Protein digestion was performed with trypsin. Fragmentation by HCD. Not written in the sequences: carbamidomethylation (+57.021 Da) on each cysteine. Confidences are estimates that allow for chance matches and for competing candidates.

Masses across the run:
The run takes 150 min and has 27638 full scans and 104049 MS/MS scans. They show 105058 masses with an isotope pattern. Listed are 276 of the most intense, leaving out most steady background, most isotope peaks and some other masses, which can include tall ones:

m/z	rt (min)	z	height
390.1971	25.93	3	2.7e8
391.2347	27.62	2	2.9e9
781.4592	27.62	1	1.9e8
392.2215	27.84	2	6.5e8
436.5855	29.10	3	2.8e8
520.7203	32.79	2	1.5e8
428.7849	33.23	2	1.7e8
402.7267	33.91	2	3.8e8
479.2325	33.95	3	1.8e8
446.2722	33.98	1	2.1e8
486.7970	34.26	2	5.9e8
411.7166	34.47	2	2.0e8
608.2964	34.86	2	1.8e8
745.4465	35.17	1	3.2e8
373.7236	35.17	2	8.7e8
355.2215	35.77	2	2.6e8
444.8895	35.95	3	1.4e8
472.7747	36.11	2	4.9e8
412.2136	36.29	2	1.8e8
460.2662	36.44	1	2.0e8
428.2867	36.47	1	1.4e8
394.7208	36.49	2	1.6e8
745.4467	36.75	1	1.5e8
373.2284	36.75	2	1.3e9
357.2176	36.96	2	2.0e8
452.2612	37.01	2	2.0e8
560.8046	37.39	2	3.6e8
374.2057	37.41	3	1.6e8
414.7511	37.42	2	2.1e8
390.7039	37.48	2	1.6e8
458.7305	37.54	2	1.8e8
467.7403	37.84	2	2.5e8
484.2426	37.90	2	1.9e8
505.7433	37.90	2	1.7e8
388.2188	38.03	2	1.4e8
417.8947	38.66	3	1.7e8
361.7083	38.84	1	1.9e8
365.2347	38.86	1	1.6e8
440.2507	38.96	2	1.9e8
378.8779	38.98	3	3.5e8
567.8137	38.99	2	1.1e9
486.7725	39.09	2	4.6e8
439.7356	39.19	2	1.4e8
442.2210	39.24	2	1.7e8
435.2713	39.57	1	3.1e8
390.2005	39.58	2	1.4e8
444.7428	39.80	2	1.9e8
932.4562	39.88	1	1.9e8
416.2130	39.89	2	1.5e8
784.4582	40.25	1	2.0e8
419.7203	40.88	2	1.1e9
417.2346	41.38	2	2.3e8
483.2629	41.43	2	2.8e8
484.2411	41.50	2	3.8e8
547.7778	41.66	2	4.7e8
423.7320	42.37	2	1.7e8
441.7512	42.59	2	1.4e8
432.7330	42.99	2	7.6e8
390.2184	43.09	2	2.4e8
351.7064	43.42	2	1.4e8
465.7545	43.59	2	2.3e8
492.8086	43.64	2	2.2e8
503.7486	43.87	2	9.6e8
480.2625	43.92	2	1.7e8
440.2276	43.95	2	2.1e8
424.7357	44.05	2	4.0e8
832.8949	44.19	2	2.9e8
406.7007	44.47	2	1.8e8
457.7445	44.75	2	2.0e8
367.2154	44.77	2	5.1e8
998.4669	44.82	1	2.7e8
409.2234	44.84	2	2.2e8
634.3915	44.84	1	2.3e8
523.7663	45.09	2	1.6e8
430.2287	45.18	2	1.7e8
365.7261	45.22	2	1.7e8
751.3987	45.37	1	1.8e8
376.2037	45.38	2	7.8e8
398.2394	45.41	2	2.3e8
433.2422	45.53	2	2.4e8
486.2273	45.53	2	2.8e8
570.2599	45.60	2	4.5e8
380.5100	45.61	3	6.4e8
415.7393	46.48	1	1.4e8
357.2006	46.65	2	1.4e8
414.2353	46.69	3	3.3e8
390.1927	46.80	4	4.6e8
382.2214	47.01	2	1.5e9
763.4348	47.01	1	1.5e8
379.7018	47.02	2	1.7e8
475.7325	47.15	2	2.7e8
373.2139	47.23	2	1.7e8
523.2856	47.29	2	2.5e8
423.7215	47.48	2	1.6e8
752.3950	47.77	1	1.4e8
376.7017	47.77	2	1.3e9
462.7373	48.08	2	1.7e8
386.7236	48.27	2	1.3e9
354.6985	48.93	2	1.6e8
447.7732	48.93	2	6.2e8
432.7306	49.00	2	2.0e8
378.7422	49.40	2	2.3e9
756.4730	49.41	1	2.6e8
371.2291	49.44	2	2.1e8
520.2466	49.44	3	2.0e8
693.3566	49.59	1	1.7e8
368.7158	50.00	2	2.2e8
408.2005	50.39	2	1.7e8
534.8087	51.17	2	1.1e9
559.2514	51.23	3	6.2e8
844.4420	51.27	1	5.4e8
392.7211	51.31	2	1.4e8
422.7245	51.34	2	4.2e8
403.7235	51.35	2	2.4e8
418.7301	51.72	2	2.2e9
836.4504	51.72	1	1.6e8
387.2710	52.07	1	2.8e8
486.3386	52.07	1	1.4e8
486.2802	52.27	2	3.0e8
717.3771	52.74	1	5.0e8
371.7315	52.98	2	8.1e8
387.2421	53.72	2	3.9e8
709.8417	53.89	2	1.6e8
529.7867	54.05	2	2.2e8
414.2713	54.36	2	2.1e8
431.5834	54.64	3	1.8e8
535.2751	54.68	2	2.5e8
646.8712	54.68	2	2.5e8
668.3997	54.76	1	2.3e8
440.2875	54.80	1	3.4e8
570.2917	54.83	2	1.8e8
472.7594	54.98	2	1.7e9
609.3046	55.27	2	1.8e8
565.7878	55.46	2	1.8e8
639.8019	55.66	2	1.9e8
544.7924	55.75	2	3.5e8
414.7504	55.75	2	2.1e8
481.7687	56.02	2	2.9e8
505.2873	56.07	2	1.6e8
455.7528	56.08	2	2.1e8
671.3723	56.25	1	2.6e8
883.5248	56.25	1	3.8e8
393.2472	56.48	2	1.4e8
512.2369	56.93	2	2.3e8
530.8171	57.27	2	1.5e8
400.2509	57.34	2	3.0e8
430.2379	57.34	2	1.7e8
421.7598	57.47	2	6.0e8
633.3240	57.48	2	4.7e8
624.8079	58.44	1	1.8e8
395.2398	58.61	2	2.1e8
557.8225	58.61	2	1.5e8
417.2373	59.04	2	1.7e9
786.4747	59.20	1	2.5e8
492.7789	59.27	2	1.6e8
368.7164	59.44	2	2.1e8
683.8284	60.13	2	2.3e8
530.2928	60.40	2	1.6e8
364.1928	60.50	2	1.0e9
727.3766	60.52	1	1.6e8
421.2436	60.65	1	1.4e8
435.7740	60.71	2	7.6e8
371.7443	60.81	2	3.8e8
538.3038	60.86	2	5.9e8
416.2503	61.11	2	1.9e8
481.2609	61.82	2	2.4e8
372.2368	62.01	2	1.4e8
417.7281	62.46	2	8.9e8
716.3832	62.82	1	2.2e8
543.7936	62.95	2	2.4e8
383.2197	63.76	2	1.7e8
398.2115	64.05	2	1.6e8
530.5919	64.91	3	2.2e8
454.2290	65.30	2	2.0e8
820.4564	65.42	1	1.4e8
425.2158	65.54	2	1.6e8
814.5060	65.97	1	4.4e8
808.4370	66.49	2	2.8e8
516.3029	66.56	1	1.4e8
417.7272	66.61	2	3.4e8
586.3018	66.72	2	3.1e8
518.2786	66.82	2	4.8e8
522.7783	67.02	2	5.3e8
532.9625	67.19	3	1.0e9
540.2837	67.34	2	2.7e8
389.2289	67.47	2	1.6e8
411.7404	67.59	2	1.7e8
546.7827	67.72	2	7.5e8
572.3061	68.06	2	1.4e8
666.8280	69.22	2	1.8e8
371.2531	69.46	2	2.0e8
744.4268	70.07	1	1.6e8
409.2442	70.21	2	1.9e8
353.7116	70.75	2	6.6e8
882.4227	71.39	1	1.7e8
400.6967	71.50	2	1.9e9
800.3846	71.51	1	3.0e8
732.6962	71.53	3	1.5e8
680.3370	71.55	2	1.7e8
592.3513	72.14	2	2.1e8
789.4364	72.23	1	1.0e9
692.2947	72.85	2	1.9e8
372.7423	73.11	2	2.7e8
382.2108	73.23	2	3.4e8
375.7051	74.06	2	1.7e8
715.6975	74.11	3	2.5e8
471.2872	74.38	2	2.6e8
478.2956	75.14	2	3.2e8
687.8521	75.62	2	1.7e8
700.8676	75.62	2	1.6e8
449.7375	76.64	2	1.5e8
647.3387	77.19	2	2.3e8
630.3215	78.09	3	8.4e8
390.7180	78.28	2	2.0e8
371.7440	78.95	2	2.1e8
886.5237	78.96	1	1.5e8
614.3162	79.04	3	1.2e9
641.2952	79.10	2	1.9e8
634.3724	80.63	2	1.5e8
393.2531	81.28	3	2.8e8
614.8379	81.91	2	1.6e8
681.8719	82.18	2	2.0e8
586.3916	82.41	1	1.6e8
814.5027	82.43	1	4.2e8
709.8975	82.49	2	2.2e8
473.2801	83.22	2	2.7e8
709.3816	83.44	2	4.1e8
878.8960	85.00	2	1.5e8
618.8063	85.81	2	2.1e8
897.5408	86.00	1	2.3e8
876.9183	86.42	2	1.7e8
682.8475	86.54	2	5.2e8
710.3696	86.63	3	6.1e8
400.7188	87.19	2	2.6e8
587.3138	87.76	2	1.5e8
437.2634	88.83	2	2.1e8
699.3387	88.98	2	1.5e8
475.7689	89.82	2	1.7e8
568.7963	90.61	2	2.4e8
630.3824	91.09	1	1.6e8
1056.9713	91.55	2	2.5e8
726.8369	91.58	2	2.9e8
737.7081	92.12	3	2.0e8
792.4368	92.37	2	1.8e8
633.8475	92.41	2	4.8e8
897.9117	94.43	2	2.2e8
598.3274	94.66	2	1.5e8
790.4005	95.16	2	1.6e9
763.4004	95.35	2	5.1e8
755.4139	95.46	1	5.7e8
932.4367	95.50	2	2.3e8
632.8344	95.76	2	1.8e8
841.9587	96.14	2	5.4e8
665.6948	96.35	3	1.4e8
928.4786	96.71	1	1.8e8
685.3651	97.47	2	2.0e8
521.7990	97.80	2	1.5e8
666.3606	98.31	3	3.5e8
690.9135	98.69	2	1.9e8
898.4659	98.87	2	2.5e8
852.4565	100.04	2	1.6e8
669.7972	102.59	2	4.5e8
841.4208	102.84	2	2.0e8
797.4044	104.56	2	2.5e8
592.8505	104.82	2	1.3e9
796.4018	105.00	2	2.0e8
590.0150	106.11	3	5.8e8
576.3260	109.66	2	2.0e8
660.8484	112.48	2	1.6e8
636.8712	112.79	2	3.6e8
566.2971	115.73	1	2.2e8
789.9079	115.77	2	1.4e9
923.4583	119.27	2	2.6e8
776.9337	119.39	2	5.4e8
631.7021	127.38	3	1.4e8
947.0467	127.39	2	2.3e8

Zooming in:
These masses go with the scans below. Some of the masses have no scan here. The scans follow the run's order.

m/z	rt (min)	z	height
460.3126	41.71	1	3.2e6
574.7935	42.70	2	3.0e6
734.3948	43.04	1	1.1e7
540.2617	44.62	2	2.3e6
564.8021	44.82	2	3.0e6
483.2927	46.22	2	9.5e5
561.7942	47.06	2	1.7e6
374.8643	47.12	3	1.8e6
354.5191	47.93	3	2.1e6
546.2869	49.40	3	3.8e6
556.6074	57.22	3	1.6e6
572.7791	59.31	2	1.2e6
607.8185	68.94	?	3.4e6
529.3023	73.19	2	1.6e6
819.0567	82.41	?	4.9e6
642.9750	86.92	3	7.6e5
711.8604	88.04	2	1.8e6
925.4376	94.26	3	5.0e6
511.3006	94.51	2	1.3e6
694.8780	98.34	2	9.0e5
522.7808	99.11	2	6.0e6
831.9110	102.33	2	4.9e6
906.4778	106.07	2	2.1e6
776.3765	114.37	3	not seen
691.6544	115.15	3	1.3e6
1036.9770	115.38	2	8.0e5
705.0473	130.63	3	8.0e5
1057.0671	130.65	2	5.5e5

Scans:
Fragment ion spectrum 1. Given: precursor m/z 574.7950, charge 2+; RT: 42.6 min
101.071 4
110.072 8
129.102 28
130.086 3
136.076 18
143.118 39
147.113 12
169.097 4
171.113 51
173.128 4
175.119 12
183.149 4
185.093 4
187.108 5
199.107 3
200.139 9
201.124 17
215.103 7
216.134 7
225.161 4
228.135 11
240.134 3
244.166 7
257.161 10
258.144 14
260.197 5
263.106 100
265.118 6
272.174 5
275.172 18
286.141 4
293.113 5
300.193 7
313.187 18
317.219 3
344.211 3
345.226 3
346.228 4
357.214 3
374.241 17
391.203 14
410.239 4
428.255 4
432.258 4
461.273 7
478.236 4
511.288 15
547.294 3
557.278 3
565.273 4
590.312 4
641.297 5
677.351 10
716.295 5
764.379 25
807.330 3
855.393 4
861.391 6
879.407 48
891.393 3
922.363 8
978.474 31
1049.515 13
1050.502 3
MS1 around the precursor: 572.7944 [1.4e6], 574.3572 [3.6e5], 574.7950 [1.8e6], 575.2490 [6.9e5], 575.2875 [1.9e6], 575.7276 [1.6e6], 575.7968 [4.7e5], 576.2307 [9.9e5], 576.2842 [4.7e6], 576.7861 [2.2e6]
Best match: VAVDSSESNLK
Conf.: high, 99%
Peaks accounted for: 129.102 (y1-18); 130.086 (y1-17); 143.118 (a2); 147.113 (y1); 171.113 (b2); 260.197 (y2); 286.141 (AVD internal); 357.214 (y3-17); 374.241 (y3); 461.273 (y4); 590.312 (y5); 677.351 (y6); 764.379 (y7); 861.391 (y8-18); 879.407 (y8); 978.474 (y9); 1049.515 (y10)

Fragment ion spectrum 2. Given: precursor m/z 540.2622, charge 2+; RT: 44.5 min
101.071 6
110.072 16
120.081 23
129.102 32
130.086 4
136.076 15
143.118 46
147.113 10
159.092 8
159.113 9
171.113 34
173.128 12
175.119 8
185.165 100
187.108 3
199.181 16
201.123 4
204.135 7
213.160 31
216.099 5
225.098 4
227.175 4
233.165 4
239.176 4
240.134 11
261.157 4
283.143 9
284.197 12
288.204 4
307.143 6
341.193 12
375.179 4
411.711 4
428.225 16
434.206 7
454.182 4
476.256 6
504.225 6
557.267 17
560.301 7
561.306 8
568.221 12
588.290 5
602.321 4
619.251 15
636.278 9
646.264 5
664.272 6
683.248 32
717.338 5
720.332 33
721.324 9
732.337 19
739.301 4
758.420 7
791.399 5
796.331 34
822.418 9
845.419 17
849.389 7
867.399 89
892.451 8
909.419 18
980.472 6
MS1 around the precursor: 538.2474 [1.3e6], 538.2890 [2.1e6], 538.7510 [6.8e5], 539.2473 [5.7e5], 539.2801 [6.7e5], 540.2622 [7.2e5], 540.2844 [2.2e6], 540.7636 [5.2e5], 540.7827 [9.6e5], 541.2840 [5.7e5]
Best match: AVIIDNM[+15.9949]CK
Conf.: high, 99%
Peaks accounted for: 129.102 (y1-18); 130.086 (y1-17); 143.118 (a2); 147.113 (y1); 171.113 (b2); 284.197 (b3); 307.143 (y2); 454.182 (y3); 504.225 (y4-64); 568.221 (y4); 619.251 (y5-64); 683.248 (y5); 732.337 (y6-64); 796.331 (y6); 845.419 (y7-64); 909.419 (y7)

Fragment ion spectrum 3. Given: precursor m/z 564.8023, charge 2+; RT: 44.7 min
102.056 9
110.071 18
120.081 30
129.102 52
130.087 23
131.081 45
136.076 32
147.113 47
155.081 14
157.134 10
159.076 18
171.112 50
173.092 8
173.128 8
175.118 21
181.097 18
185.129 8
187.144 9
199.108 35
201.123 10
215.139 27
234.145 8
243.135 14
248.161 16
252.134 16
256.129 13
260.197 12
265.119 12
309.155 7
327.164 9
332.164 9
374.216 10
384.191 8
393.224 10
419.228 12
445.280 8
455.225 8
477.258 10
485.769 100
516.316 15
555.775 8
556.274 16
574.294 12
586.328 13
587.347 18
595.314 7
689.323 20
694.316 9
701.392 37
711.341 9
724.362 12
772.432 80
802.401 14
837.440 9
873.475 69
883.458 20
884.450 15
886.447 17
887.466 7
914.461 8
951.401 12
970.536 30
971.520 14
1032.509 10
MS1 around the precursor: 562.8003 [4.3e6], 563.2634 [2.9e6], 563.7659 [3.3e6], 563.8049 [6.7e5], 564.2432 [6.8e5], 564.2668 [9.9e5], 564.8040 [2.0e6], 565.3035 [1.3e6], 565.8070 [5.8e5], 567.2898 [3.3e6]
Best match: SAPTANAANALK
Conf.: high, 99%
Peaks accounted for: 129.102 (y1-18); 130.087 (y1-17); 131.081 (a2); 147.113 (y1); 155.081 (TA-18 internal); 157.134 (AL-28 internal); 159.076 (b2); 171.112 (PT-28 internal); 173.092 (TA internal); 181.097 (PT-18 internal); 185.129 (AL internal); 199.108 (PT internal); 256.129 (b3); 260.197 (y2); 384.191 (PTAN internal); 445.280 (y4); 455.225 (PTANA internal); 477.258 (y10-17^2+); 485.769 (y10^2+); 516.316 (y5); 587.347 (y6); 701.392 (y7); 772.432 (y8); 873.475 (y9); 970.536 (y10)

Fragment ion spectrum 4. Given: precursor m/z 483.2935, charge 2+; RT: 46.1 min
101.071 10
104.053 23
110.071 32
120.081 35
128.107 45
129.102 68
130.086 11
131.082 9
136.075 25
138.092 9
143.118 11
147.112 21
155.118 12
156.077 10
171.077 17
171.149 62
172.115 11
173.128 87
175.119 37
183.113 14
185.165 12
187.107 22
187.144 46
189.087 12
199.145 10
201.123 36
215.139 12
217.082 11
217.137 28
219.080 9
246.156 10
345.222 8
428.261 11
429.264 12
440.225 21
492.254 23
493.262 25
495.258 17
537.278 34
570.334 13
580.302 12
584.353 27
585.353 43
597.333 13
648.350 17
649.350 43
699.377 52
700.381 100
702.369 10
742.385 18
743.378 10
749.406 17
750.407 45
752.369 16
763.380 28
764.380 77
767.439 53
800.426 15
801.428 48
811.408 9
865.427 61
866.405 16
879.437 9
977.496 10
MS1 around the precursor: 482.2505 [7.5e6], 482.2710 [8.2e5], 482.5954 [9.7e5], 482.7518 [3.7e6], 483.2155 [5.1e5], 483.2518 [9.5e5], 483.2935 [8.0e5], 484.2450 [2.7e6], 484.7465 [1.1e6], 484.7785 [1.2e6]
Best match: VVGIAHLEK
Conf.: fairly high, 90%
Peaks accounted for: 110.071 (H immonium); 129.102 (y1-18); 130.086 (y1-17); 147.112 (y1); 171.149 (a2); 199.145 (b2); 580.302 (y5-17); 597.333 (y5); 750.407 (y7-17); 767.439 (y7)

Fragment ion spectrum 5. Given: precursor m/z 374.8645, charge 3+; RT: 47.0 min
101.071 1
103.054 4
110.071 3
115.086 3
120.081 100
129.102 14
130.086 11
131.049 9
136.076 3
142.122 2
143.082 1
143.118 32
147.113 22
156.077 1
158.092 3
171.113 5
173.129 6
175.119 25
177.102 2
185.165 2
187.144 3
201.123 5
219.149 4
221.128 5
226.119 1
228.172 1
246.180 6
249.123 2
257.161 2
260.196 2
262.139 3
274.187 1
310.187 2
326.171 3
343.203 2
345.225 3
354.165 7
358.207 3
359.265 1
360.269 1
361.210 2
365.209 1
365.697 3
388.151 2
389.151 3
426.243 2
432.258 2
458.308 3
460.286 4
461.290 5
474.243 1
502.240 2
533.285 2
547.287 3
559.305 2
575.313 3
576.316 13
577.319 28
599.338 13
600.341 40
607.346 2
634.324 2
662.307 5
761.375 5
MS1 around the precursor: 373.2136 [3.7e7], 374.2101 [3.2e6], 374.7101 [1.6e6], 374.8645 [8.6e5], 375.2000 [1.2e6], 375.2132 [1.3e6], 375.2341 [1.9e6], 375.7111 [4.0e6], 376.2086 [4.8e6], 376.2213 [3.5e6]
Best match: ITFVDDKER
Conf.: high, 99%
Peaks accounted for: 120.081 (F immonium); 158.092 (y1-17); 175.119 (y1); 187.144 (a2); 432.258 (y3); 547.287 (y4); 662.307 (y5); 761.375 (y6)

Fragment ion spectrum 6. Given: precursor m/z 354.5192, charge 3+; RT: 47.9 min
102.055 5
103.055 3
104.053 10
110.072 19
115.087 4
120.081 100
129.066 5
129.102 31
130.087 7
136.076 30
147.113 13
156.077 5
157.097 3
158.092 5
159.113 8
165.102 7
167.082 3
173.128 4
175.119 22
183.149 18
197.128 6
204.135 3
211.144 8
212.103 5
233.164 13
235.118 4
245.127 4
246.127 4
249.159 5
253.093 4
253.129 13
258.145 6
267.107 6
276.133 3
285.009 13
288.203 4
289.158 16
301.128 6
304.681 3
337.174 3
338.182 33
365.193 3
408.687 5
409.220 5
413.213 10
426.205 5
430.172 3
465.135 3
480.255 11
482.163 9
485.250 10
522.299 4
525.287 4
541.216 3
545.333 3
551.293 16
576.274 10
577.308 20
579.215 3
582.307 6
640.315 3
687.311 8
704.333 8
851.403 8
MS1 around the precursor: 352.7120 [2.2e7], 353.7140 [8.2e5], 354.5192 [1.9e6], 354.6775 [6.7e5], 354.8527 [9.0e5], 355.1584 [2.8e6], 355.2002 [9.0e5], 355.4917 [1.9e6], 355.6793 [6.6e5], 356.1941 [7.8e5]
Best match: PLFQYHEK
Conf.: high, 99%
Peaks accounted for: 102.055 (E immonium); 110.072 (H immonium); 120.081 (F immonium); 129.102 (y1-18); 130.087 (y1-17); 136.076 (Y immonium); 147.113 (y1); 183.149 (a2); 211.144 (b2); 258.145 (y2-18); 413.213 (y3); 426.205 (y6^2+); 430.172 (YHE internal); 576.274 (y4); 687.311 (y5-17); 704.333 (y5); 851.403 (y6)

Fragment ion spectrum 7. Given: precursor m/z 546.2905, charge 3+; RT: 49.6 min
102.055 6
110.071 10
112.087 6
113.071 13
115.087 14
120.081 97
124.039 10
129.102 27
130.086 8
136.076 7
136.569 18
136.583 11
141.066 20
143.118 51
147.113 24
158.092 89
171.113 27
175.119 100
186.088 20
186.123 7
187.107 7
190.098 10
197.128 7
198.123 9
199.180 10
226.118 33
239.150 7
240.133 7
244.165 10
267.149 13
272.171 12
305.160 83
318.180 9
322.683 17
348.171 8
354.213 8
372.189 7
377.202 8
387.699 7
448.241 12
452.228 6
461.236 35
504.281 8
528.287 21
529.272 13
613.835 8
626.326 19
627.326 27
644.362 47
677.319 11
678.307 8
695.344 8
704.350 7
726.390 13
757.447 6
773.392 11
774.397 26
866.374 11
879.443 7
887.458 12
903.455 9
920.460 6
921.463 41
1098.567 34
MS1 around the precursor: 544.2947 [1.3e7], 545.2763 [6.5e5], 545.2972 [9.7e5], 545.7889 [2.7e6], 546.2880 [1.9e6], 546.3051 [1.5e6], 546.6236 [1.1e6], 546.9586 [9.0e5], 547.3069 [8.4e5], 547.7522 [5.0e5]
Best match: NAPQKPEDIPVATEK
Conf.: high, 99%
Peaks accounted for: 102.055 (E immonium); 129.102 (y1-18); 130.086 (y1-17); 147.113 (y1); 158.092 (a2); 186.088 (b2); 322.683 (y6^2+); 354.213 (PQK internal); 377.202 (y3); 448.241 (y4); 613.835 (y11^2+); 644.362 (y6); 726.390 (y13^2+); 757.447 (y7); 1098.567 (y10)

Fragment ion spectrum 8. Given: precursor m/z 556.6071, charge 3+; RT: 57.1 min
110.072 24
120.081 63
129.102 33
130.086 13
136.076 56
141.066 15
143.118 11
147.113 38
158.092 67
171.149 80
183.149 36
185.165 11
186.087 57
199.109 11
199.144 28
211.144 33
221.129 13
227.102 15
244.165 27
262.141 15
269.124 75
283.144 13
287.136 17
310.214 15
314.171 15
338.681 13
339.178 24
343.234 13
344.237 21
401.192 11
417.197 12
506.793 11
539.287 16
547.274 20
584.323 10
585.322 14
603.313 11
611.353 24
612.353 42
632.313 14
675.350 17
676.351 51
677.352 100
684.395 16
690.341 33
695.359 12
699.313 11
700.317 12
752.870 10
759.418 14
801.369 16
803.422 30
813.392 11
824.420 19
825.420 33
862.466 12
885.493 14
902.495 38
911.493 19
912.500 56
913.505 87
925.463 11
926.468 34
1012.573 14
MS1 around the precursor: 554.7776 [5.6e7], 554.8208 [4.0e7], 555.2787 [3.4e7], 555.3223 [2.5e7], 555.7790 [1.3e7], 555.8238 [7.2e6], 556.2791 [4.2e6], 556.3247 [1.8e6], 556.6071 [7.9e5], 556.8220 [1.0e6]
Best match: YSRPQVSFNDETPK
Conf.: fairly high, 90%
Peaks accounted for: 120.081 (F immonium); 129.102 (y1-18); 130.086 (y1-17); 136.076 (Y immonium); 147.113 (y1); 244.165 (y2); 401.192 (b7-17^2+); 632.313 (b5); 752.870 (y13^2+)

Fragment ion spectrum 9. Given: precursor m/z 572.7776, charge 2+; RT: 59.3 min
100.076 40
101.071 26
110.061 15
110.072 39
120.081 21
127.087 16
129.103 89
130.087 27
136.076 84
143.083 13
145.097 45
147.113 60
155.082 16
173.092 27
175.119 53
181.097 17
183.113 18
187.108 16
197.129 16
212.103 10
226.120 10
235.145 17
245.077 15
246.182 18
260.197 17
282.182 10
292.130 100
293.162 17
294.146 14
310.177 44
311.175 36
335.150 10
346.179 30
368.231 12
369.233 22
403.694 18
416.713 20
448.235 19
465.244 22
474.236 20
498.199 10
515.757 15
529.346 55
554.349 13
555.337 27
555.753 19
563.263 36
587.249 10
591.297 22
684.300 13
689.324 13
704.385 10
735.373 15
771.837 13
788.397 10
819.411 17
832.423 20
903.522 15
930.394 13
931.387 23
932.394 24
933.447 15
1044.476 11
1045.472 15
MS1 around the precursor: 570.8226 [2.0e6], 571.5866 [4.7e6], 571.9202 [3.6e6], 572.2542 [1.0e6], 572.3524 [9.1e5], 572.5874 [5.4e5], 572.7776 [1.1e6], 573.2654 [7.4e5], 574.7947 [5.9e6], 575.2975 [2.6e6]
Best match: NPNDLSDELK
Conf.: fairly high, 90%
Peaks accounted for: 129.103 (y1-18); 130.087 (y1-17); 147.113 (y1); 212.103 (b2); 260.197 (y2); 515.757 (y9^2+); 591.297 (y5); 704.385 (y6); 819.411 (y7); 933.447 (y8)

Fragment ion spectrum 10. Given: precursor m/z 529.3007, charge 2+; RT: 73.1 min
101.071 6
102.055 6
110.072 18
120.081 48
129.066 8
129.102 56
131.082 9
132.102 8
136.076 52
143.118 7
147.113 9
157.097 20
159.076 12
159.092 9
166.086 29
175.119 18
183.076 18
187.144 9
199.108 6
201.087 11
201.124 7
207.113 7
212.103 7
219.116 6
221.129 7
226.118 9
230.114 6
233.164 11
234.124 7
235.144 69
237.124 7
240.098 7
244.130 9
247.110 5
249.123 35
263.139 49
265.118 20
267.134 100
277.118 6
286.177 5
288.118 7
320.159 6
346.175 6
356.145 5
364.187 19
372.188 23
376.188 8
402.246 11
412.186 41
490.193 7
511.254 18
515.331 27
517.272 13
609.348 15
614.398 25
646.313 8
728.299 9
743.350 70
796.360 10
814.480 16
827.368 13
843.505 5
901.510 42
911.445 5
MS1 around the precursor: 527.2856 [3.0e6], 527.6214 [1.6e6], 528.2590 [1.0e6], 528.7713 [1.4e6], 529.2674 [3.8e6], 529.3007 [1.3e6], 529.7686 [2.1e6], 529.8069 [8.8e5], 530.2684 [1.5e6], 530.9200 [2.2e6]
Best match: GVSAEVINLR
Conf.: high, 99%
Peaks accounted for: 102.055 (E immonium); 129.102 (a2); 157.097 (b2); 175.119 (y1); 226.118 (b3-18); 244.130 (b3); 288.118 (SAE internal); 402.246 (y3); 515.331 (y4); 614.398 (y5); 814.480 (y7); 901.510 (y8)

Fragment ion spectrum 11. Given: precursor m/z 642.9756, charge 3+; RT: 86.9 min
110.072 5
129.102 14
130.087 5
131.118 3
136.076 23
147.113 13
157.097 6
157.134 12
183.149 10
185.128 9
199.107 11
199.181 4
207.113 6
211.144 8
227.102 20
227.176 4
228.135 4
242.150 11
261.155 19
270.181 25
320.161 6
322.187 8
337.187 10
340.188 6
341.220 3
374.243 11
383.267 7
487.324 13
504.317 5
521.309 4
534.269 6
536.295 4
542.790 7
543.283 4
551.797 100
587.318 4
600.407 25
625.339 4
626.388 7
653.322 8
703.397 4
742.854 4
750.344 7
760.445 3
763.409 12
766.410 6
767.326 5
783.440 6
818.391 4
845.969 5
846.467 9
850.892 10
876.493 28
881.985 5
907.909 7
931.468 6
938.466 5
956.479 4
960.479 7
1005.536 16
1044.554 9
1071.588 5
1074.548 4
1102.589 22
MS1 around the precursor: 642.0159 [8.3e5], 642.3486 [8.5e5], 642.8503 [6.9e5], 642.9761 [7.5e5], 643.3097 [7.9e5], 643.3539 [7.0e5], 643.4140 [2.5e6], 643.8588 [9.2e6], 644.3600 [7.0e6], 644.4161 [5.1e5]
Best match: KEN[+0.9840]GSSYISPLSEPDFR
Conf.: low, 55%
Other candidates: something else (low, 45%)
Peaks accounted for: 136.076 (Y immonium); 322.187 (y2); 534.269 (y4); 653.322 (y11-18^2+); 750.344 (y6); 767.326 (b7); 960.479 (y8)

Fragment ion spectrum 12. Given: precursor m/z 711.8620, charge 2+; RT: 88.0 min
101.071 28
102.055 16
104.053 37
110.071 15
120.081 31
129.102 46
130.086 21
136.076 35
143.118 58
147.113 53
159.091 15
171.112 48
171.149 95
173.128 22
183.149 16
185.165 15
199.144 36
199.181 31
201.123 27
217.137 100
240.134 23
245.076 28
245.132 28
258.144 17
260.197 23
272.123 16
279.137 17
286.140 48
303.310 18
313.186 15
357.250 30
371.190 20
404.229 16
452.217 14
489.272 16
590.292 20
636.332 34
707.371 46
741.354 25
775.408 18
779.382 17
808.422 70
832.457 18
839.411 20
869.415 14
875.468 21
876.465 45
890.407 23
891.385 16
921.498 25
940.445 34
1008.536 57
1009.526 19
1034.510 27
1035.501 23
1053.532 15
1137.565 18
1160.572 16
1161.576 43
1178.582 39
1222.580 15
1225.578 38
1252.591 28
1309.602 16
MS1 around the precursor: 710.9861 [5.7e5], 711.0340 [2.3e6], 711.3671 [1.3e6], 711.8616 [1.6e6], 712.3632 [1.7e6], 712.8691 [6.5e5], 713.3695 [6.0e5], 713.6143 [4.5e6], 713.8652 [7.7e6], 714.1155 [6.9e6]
Best match: VADESLTAFNDLK
Conf.: high, 99%
Peaks accounted for: 102.055 (E immonium); 120.081 (F immonium); 129.102 (y1-18); 130.086 (y1-17); 143.118 (a2); 147.113 (y1); 171.112 (b2); 258.144 (a3); 260.197 (y2); 286.140 (b3); 489.272 (y4); 636.332 (y5); 707.371 (y6); 808.422 (y7); 921.498 (y8); 1008.536 (y9); 1137.565 (y10); 1252.591 (y11)

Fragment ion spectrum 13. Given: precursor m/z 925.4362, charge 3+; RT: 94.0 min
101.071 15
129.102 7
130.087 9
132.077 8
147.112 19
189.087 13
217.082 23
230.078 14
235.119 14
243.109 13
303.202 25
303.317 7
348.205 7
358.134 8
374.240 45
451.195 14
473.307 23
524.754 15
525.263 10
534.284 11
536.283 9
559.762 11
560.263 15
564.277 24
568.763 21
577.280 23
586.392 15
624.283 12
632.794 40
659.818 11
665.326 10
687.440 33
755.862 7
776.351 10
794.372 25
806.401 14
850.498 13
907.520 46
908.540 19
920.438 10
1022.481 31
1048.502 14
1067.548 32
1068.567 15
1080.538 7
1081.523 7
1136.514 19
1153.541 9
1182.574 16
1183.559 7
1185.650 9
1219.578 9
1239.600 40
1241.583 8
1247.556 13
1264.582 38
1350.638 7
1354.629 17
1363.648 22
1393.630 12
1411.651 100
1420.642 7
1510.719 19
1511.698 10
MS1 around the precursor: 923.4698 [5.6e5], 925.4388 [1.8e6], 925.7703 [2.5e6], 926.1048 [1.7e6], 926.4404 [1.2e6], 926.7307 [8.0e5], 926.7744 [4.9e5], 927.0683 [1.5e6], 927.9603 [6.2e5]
Best match: SEPHITELDNQVGDGDCGYTLVAGVK
Conf.: high, 99%
Peaks accounted for: 101.071 (Q immonium); 129.102 (y1-18); 130.087 (y1-17); 147.112 (y1); 189.087 (a2); 217.082 (b2); 230.078 (DN internal); 235.119 (PH internal); 243.109 (NQ internal); 303.202 (y3); 348.205 (PHI internal); 358.134 (DNQ internal); 374.240 (y4); 451.195 (b4); 473.307 (y5); 534.284 (y10^2+); 536.283 (a5); 559.762 (b10-18^2+); 560.263 (b10-18^2+ isotope); 564.277 (b5); 568.763 (b10^2+); 586.392 (y6); 624.283 (b11-17^2+); 632.794 (b11^2+); 665.326 (b6); 687.440 (y7); 755.862 (y15^2+); 776.351 (b7-18); 794.372 (b7); 850.498 (y8); 907.520 (y9); 1022.481 (b9); 1067.548 (y10); 1136.514 (b10); 1153.541 (y22-18^2+); 1182.574 (y11); 1239.600 (y12); 1247.556 (b11-17); 1264.582 (b11); 1354.629 (y13); 1363.648 (b12); 1393.630 (y14-18); 1411.651 (y14); 1510.719 (y15)

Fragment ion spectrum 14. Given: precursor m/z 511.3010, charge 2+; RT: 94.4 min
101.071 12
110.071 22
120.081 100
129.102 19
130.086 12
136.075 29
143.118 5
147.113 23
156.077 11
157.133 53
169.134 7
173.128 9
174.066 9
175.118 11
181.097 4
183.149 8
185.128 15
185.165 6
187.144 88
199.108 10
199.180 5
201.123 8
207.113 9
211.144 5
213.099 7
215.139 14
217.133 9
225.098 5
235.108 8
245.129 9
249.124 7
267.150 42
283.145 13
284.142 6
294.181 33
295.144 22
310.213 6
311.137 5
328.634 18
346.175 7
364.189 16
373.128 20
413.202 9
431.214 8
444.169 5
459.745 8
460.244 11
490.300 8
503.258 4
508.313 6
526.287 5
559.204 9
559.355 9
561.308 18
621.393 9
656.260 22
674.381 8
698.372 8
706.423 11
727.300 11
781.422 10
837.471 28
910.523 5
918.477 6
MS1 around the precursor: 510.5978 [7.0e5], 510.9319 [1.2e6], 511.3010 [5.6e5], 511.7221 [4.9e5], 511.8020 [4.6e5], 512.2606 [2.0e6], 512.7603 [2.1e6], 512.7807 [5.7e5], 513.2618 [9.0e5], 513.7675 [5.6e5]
Best match: ALSELTIFK
Conf.: high, 99%
Peaks accounted for: 120.081 (F immonium); 129.102 (y1-18); 130.086 (y1-17); 147.113 (y1); 157.133 (a2); 185.128 (b2); 294.181 (y2); 431.214 (SELT internal); 490.300 (y4-18); 508.313 (y4); 621.393 (y5); 837.471 (y7)

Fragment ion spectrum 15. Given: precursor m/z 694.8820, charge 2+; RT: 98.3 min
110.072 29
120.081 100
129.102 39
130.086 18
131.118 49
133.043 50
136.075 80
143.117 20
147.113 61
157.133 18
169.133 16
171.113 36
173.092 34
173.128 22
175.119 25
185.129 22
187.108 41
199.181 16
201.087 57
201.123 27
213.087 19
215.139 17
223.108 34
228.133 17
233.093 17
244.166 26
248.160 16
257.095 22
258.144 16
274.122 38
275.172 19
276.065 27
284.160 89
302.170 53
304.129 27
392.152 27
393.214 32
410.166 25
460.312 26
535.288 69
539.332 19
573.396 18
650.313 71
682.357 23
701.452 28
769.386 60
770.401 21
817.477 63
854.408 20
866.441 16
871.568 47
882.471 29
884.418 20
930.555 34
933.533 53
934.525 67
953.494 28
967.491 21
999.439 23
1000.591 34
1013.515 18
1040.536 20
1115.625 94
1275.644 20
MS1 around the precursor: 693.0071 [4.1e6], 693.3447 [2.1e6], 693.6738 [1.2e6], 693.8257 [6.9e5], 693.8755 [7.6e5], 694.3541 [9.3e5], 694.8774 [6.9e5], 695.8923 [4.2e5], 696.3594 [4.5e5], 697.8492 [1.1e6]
Best match: LCDEGIQLSLIK
Conf.: fairly high, 90%
Peaks accounted for: 129.102 (y1-18); 130.086 (y1-17); 133.043 (C(cam) immonium); 147.113 (y1); 274.122 (b2); 460.312 (y4); 573.396 (y5); 701.452 (y6); 871.568 (y8); 999.439 (b9-17); 1000.591 (y9); 1115.625 (y10); 1275.644 (y11)

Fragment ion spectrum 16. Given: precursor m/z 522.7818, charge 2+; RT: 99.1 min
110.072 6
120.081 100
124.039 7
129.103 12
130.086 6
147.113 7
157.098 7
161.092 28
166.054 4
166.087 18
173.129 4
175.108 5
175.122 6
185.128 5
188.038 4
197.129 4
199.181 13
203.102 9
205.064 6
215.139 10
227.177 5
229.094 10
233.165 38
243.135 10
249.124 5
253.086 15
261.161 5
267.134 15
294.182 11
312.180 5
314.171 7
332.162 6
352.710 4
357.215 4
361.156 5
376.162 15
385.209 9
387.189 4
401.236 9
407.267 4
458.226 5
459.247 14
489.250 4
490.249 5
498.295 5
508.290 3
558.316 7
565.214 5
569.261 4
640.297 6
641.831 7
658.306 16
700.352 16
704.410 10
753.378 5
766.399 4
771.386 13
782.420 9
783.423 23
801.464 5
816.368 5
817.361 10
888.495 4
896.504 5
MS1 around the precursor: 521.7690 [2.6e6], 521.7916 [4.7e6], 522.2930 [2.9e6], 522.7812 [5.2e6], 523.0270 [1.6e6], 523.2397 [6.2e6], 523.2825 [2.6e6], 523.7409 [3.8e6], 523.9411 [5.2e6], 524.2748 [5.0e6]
Best match: IEAALSDALAA
Conf.: high, 99%
Peaks accounted for: 161.092 (y2); 215.139 (a2); 243.135 (b2); 314.171 (b3); 357.215 (a4); 385.209 (b4); 498.295 (b5); 700.352 (b7); 753.378 (b8-18); 771.386 (b8)

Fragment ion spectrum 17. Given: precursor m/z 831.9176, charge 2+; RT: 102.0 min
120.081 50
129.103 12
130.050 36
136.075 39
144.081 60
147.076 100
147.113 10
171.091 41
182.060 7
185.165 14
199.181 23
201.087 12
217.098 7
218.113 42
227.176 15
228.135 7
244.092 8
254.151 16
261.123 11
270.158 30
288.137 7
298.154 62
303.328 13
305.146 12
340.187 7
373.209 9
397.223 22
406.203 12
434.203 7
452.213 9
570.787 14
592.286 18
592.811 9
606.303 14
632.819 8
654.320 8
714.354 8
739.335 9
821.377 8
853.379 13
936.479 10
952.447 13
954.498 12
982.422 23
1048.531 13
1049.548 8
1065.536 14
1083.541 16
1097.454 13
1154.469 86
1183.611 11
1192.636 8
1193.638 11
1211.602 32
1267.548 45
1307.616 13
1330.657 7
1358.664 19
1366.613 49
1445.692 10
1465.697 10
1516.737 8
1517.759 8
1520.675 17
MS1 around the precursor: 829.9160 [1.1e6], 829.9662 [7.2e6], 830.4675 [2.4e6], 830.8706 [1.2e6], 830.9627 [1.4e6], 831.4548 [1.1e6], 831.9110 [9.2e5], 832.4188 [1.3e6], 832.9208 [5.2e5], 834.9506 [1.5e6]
Best match: YPSLSIHGVEGAFSAQ
Conf.: fairly high, 90%
Peaks accounted for: 120.081 (F immonium); 130.050 (y1-17); 136.075 (Y immonium); 147.076 (y1); 201.087 (y2-17); 218.113 (y2); 261.123 (b2); 305.146 (y3); 434.203 (y4-18); 452.213 (y4); 570.787 (b11^2+); 606.303 (b12^2+); 714.354 (b14-18^2+); 936.479 (b9-18); 954.498 (b9); 1065.536 (b10-18); 1083.541 (b10); 1183.611 (a12); 1211.602 (b12); 1358.664 (b13); 1445.692 (b14); 1516.737 (b15)

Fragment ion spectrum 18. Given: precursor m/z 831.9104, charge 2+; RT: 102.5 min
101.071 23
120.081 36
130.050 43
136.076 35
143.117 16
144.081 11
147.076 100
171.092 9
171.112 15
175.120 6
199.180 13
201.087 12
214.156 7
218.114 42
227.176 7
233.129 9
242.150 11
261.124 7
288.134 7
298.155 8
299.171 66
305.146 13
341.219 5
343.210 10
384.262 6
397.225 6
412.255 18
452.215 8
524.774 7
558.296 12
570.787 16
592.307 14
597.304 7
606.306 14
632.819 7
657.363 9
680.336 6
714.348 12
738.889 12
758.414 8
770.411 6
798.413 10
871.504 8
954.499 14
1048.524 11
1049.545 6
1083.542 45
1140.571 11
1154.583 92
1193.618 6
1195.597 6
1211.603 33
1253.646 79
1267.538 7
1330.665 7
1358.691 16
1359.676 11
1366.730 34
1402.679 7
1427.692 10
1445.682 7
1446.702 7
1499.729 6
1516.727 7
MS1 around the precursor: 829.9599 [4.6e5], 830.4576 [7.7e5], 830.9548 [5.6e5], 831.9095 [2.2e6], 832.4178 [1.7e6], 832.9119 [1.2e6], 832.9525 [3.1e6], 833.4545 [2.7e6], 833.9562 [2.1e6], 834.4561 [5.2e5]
The same precursor as scan 17. The peaks in common include that scan's b12^2+, b13, b14, b15, y1, y2, y3 and y4.
Best match: YPSLSIHGVEGAFSAQ
Conf.: high, 99%
Peaks accounted for: 101.071 (Q immonium); 120.081 (F immonium); 130.050 (y1-17); 136.076 (Y immonium); 147.076 (y1); 201.087 (y2-17); 218.114 (y2); 233.129 (a2); 261.124 (b2); 305.146 (y3); 452.215 (y4); 570.787 (b11^2+); 597.304 (b12-18^2+); 606.306 (b12^2+); 714.348 (b14-18^2+); 798.413 (b7); 954.499 (b9); 1083.542 (b10); 1140.571 (b11); 1193.618 (b12-18); 1211.603 (b12); 1358.691 (b13); 1402.679 (y14); 1427.692 (b14-18); 1445.682 (b14); 1499.729 (y15); 1516.727 (b15)

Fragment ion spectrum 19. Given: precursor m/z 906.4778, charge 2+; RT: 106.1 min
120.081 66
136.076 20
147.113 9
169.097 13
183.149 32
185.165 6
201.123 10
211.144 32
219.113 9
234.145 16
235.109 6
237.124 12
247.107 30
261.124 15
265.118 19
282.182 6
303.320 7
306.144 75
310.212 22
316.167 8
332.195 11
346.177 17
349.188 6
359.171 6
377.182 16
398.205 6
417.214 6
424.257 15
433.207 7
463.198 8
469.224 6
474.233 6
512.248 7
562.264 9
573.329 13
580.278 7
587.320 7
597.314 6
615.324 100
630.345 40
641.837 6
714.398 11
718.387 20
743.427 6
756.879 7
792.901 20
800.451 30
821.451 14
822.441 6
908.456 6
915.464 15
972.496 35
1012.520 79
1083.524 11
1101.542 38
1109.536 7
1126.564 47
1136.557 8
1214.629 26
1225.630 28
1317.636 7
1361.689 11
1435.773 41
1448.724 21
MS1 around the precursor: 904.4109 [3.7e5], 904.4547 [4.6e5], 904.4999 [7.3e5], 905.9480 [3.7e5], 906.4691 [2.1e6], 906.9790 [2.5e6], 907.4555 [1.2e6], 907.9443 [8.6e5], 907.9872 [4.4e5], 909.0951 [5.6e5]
Best match: SAFAPIVNPSNVPWGQK
Conf.: high, 99%
Peaks accounted for: 120.081 (F immonium); 147.113 (y1); 169.097 (AP internal); 183.149 (PI-28 internal); 211.144 (PI internal); 219.113 (AF internal); 282.182 (API internal); 306.144 (b3); 310.212 (PIV internal); 316.167 (FAP internal); 332.195 (y3); 349.188 (a4); 359.171 (b4-18); 377.182 (b4); 398.205 (VNPS internal); 424.257 (PIVN internal); 474.233 (b5); 587.320 (b6); 615.324 (y5); 714.398 (y6); 718.387 (y13^2+); 915.464 (y8); 1012.520 (y9); 1109.536 (y10-17); 1126.564 (y10); 1225.630 (y11); 1435.773 (y13)

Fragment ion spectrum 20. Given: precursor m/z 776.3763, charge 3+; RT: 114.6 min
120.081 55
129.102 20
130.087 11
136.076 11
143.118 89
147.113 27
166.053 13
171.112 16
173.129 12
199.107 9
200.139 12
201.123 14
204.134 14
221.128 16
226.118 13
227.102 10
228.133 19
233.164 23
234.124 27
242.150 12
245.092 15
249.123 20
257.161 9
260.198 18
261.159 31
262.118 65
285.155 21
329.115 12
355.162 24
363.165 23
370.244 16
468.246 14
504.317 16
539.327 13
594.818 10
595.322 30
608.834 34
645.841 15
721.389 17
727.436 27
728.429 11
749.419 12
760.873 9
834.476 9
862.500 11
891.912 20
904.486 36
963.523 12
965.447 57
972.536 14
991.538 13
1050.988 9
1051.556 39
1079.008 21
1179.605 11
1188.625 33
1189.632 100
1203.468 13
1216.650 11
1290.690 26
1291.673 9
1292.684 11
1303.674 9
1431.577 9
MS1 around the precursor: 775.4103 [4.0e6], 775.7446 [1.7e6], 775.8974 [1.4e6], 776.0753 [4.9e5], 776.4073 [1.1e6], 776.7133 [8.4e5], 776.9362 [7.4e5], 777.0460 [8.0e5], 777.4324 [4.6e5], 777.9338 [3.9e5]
Best match: GIGGIFFDDYDERDPQEILK
Conf.: fairly high, 90%
Peaks accounted for: 120.081 (F immonium); 129.102 (y1-18); 130.087 (y1-17); 136.076 (Y immonium); 143.118 (a2); 147.113 (y1); 171.112 (b2); 200.139 (a3); 228.133 (b3); 257.161 (a4); 260.198 (y2); 285.155 (b4); 355.162 (PQE internal); 468.246 (PQEI internal); 727.436 (y6); 760.873 (y12^2+); 891.912 (y14^2+); 965.447 (y15^2+); 1079.008 (y18^2+)

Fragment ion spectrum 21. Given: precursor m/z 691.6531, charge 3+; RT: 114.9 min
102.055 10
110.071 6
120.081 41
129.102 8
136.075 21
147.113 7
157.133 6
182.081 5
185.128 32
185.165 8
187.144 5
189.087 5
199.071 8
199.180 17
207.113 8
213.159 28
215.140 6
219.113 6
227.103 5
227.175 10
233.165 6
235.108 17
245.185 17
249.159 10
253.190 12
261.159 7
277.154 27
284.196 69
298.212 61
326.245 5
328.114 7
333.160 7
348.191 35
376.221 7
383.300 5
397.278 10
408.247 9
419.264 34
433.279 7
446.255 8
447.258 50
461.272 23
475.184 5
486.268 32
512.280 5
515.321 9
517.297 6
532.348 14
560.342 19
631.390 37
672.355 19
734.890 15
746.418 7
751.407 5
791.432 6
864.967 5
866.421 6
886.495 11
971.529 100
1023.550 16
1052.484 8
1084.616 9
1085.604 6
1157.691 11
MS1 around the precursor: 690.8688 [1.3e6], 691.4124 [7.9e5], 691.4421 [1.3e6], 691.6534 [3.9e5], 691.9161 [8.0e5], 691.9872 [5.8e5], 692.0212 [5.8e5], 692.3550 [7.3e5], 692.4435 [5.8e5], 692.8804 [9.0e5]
Best match: ECDIVFSGLDADYAGAIEK
Conf.: fairly high, 90%
Peaks accounted for: 102.055 (a1); 120.081 (F immonium); 129.102 (y1-18); 136.075 (Y immonium); 147.113 (y1); 517.297 (y5); 751.407 (y7); 866.421 (y8); 1052.484 (y10)

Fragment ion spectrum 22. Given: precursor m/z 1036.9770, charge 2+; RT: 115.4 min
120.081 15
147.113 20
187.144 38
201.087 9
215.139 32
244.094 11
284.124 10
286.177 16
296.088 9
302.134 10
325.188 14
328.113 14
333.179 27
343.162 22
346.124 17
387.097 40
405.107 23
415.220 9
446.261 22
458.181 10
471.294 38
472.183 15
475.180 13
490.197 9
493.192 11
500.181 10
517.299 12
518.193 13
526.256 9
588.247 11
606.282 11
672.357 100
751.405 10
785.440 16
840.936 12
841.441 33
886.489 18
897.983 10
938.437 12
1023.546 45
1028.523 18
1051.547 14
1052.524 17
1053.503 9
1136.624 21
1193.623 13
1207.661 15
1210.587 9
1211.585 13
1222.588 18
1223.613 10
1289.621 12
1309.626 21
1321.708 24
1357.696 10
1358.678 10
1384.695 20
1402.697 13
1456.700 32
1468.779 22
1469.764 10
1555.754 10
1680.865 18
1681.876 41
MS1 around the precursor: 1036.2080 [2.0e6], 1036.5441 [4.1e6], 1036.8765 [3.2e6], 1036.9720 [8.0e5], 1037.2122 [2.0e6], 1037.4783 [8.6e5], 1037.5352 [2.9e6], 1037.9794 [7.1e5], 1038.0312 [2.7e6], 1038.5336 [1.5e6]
Same neutral mass as scan 21, in a different charge state and at about the same time. Recurring here: scan 21's y1, y5 and y7.
Best match: ECDIVFSGLDADYAGAIEK
Conf.: fairly high, 90%
Peaks accounted for: 120.081 (F immonium); 147.113 (y1); 387.097 (b3-18); 405.107 (b3); 490.197 (a4); 500.181 (b4-18); 517.299 (y5); 518.193 (b4); 751.405 (y7); 1222.588 (y12); 1309.626 (y13); 1456.700 (y14); 1555.754 (y15)

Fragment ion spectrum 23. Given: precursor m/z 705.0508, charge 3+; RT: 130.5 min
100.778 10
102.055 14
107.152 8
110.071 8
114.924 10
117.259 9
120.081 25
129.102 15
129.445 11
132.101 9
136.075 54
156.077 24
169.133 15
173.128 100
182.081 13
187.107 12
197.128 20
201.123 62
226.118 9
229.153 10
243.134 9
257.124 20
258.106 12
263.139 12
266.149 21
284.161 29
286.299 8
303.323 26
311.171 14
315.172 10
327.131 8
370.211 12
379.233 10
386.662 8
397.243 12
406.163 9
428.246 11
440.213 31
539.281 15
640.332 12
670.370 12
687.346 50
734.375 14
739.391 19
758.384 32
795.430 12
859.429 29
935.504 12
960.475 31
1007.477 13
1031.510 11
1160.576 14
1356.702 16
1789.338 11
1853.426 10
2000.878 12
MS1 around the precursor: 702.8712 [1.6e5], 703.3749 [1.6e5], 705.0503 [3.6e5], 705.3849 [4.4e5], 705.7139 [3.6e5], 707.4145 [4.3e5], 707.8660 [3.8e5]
Best match: SLEGAVSLPVSLTTAGM[+15.9949]ILTH
Conf.: fairly high, 90%
Peaks accounted for: 102.055 (E immonium); 110.071 (H immonium); 156.077 (y1); 169.133 (PV-28 internal); 173.128 (a2); 187.107 (VS internal); 197.128 (PV internal); 201.123 (b2); 243.134 (LE internal); 257.124 (y2); 258.106 (EGA internal); 266.149 (PVS-18 internal); 284.161 (PVS internal); 370.211 (y3); 397.243 (VSLP internal); 440.213 (b5-18); 539.281 (b6-18); 687.346 (y6); 739.391 (b8-18); 758.384 (y7); 795.430 (y8-64); 859.429 (y8); 935.504 (b10-18); 960.475 (y9); 1160.576 (y11); 1356.702 (y13)

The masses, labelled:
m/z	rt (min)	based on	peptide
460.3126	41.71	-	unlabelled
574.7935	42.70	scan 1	VAVDSSESNLK
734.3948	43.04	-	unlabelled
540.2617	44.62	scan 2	AVIIDNM[+15.9949]CK
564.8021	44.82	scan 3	SAPTANAANALK
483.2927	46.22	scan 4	VVGIAHLEK
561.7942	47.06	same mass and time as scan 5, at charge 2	ITFVDDKER
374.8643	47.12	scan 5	ITFVDDKER
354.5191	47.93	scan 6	PLFQYHEK
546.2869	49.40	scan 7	NAPQKPEDIPVATEK
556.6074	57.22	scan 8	YSRPQVSFNDETPK
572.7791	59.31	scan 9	NPNDLSDELK
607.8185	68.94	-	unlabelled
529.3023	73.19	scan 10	GVSAEVINLR
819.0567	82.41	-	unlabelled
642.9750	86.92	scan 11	KEN[+0.9840]GSSYISPLSEPDFR (uncertain)
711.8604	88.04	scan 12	VADESLTAFNDLK
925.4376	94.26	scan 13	SEPHITELDNQVGDGDCGYTLVAGVK
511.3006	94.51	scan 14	ALSELTIFK
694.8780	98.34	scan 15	LCDEGIQLSLIK
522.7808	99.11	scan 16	IEAALSDALAA
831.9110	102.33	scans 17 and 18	YPSLSIHGVEGAFSAQ
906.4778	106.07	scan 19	SAFAPIVNPSNVPWGQK
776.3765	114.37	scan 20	GIGGIFFDDYDERDPQEILK
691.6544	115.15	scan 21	ECDIVFSGLDADYAGAIEK
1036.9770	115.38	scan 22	ECDIVFSGLDADYAGAIEK
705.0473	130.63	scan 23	SLEGAVSLPVSLTTAGM[+15.9949]ILTH
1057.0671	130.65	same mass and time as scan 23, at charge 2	SLEGAVSLPVSLTTAGM[+15.9949]ILTH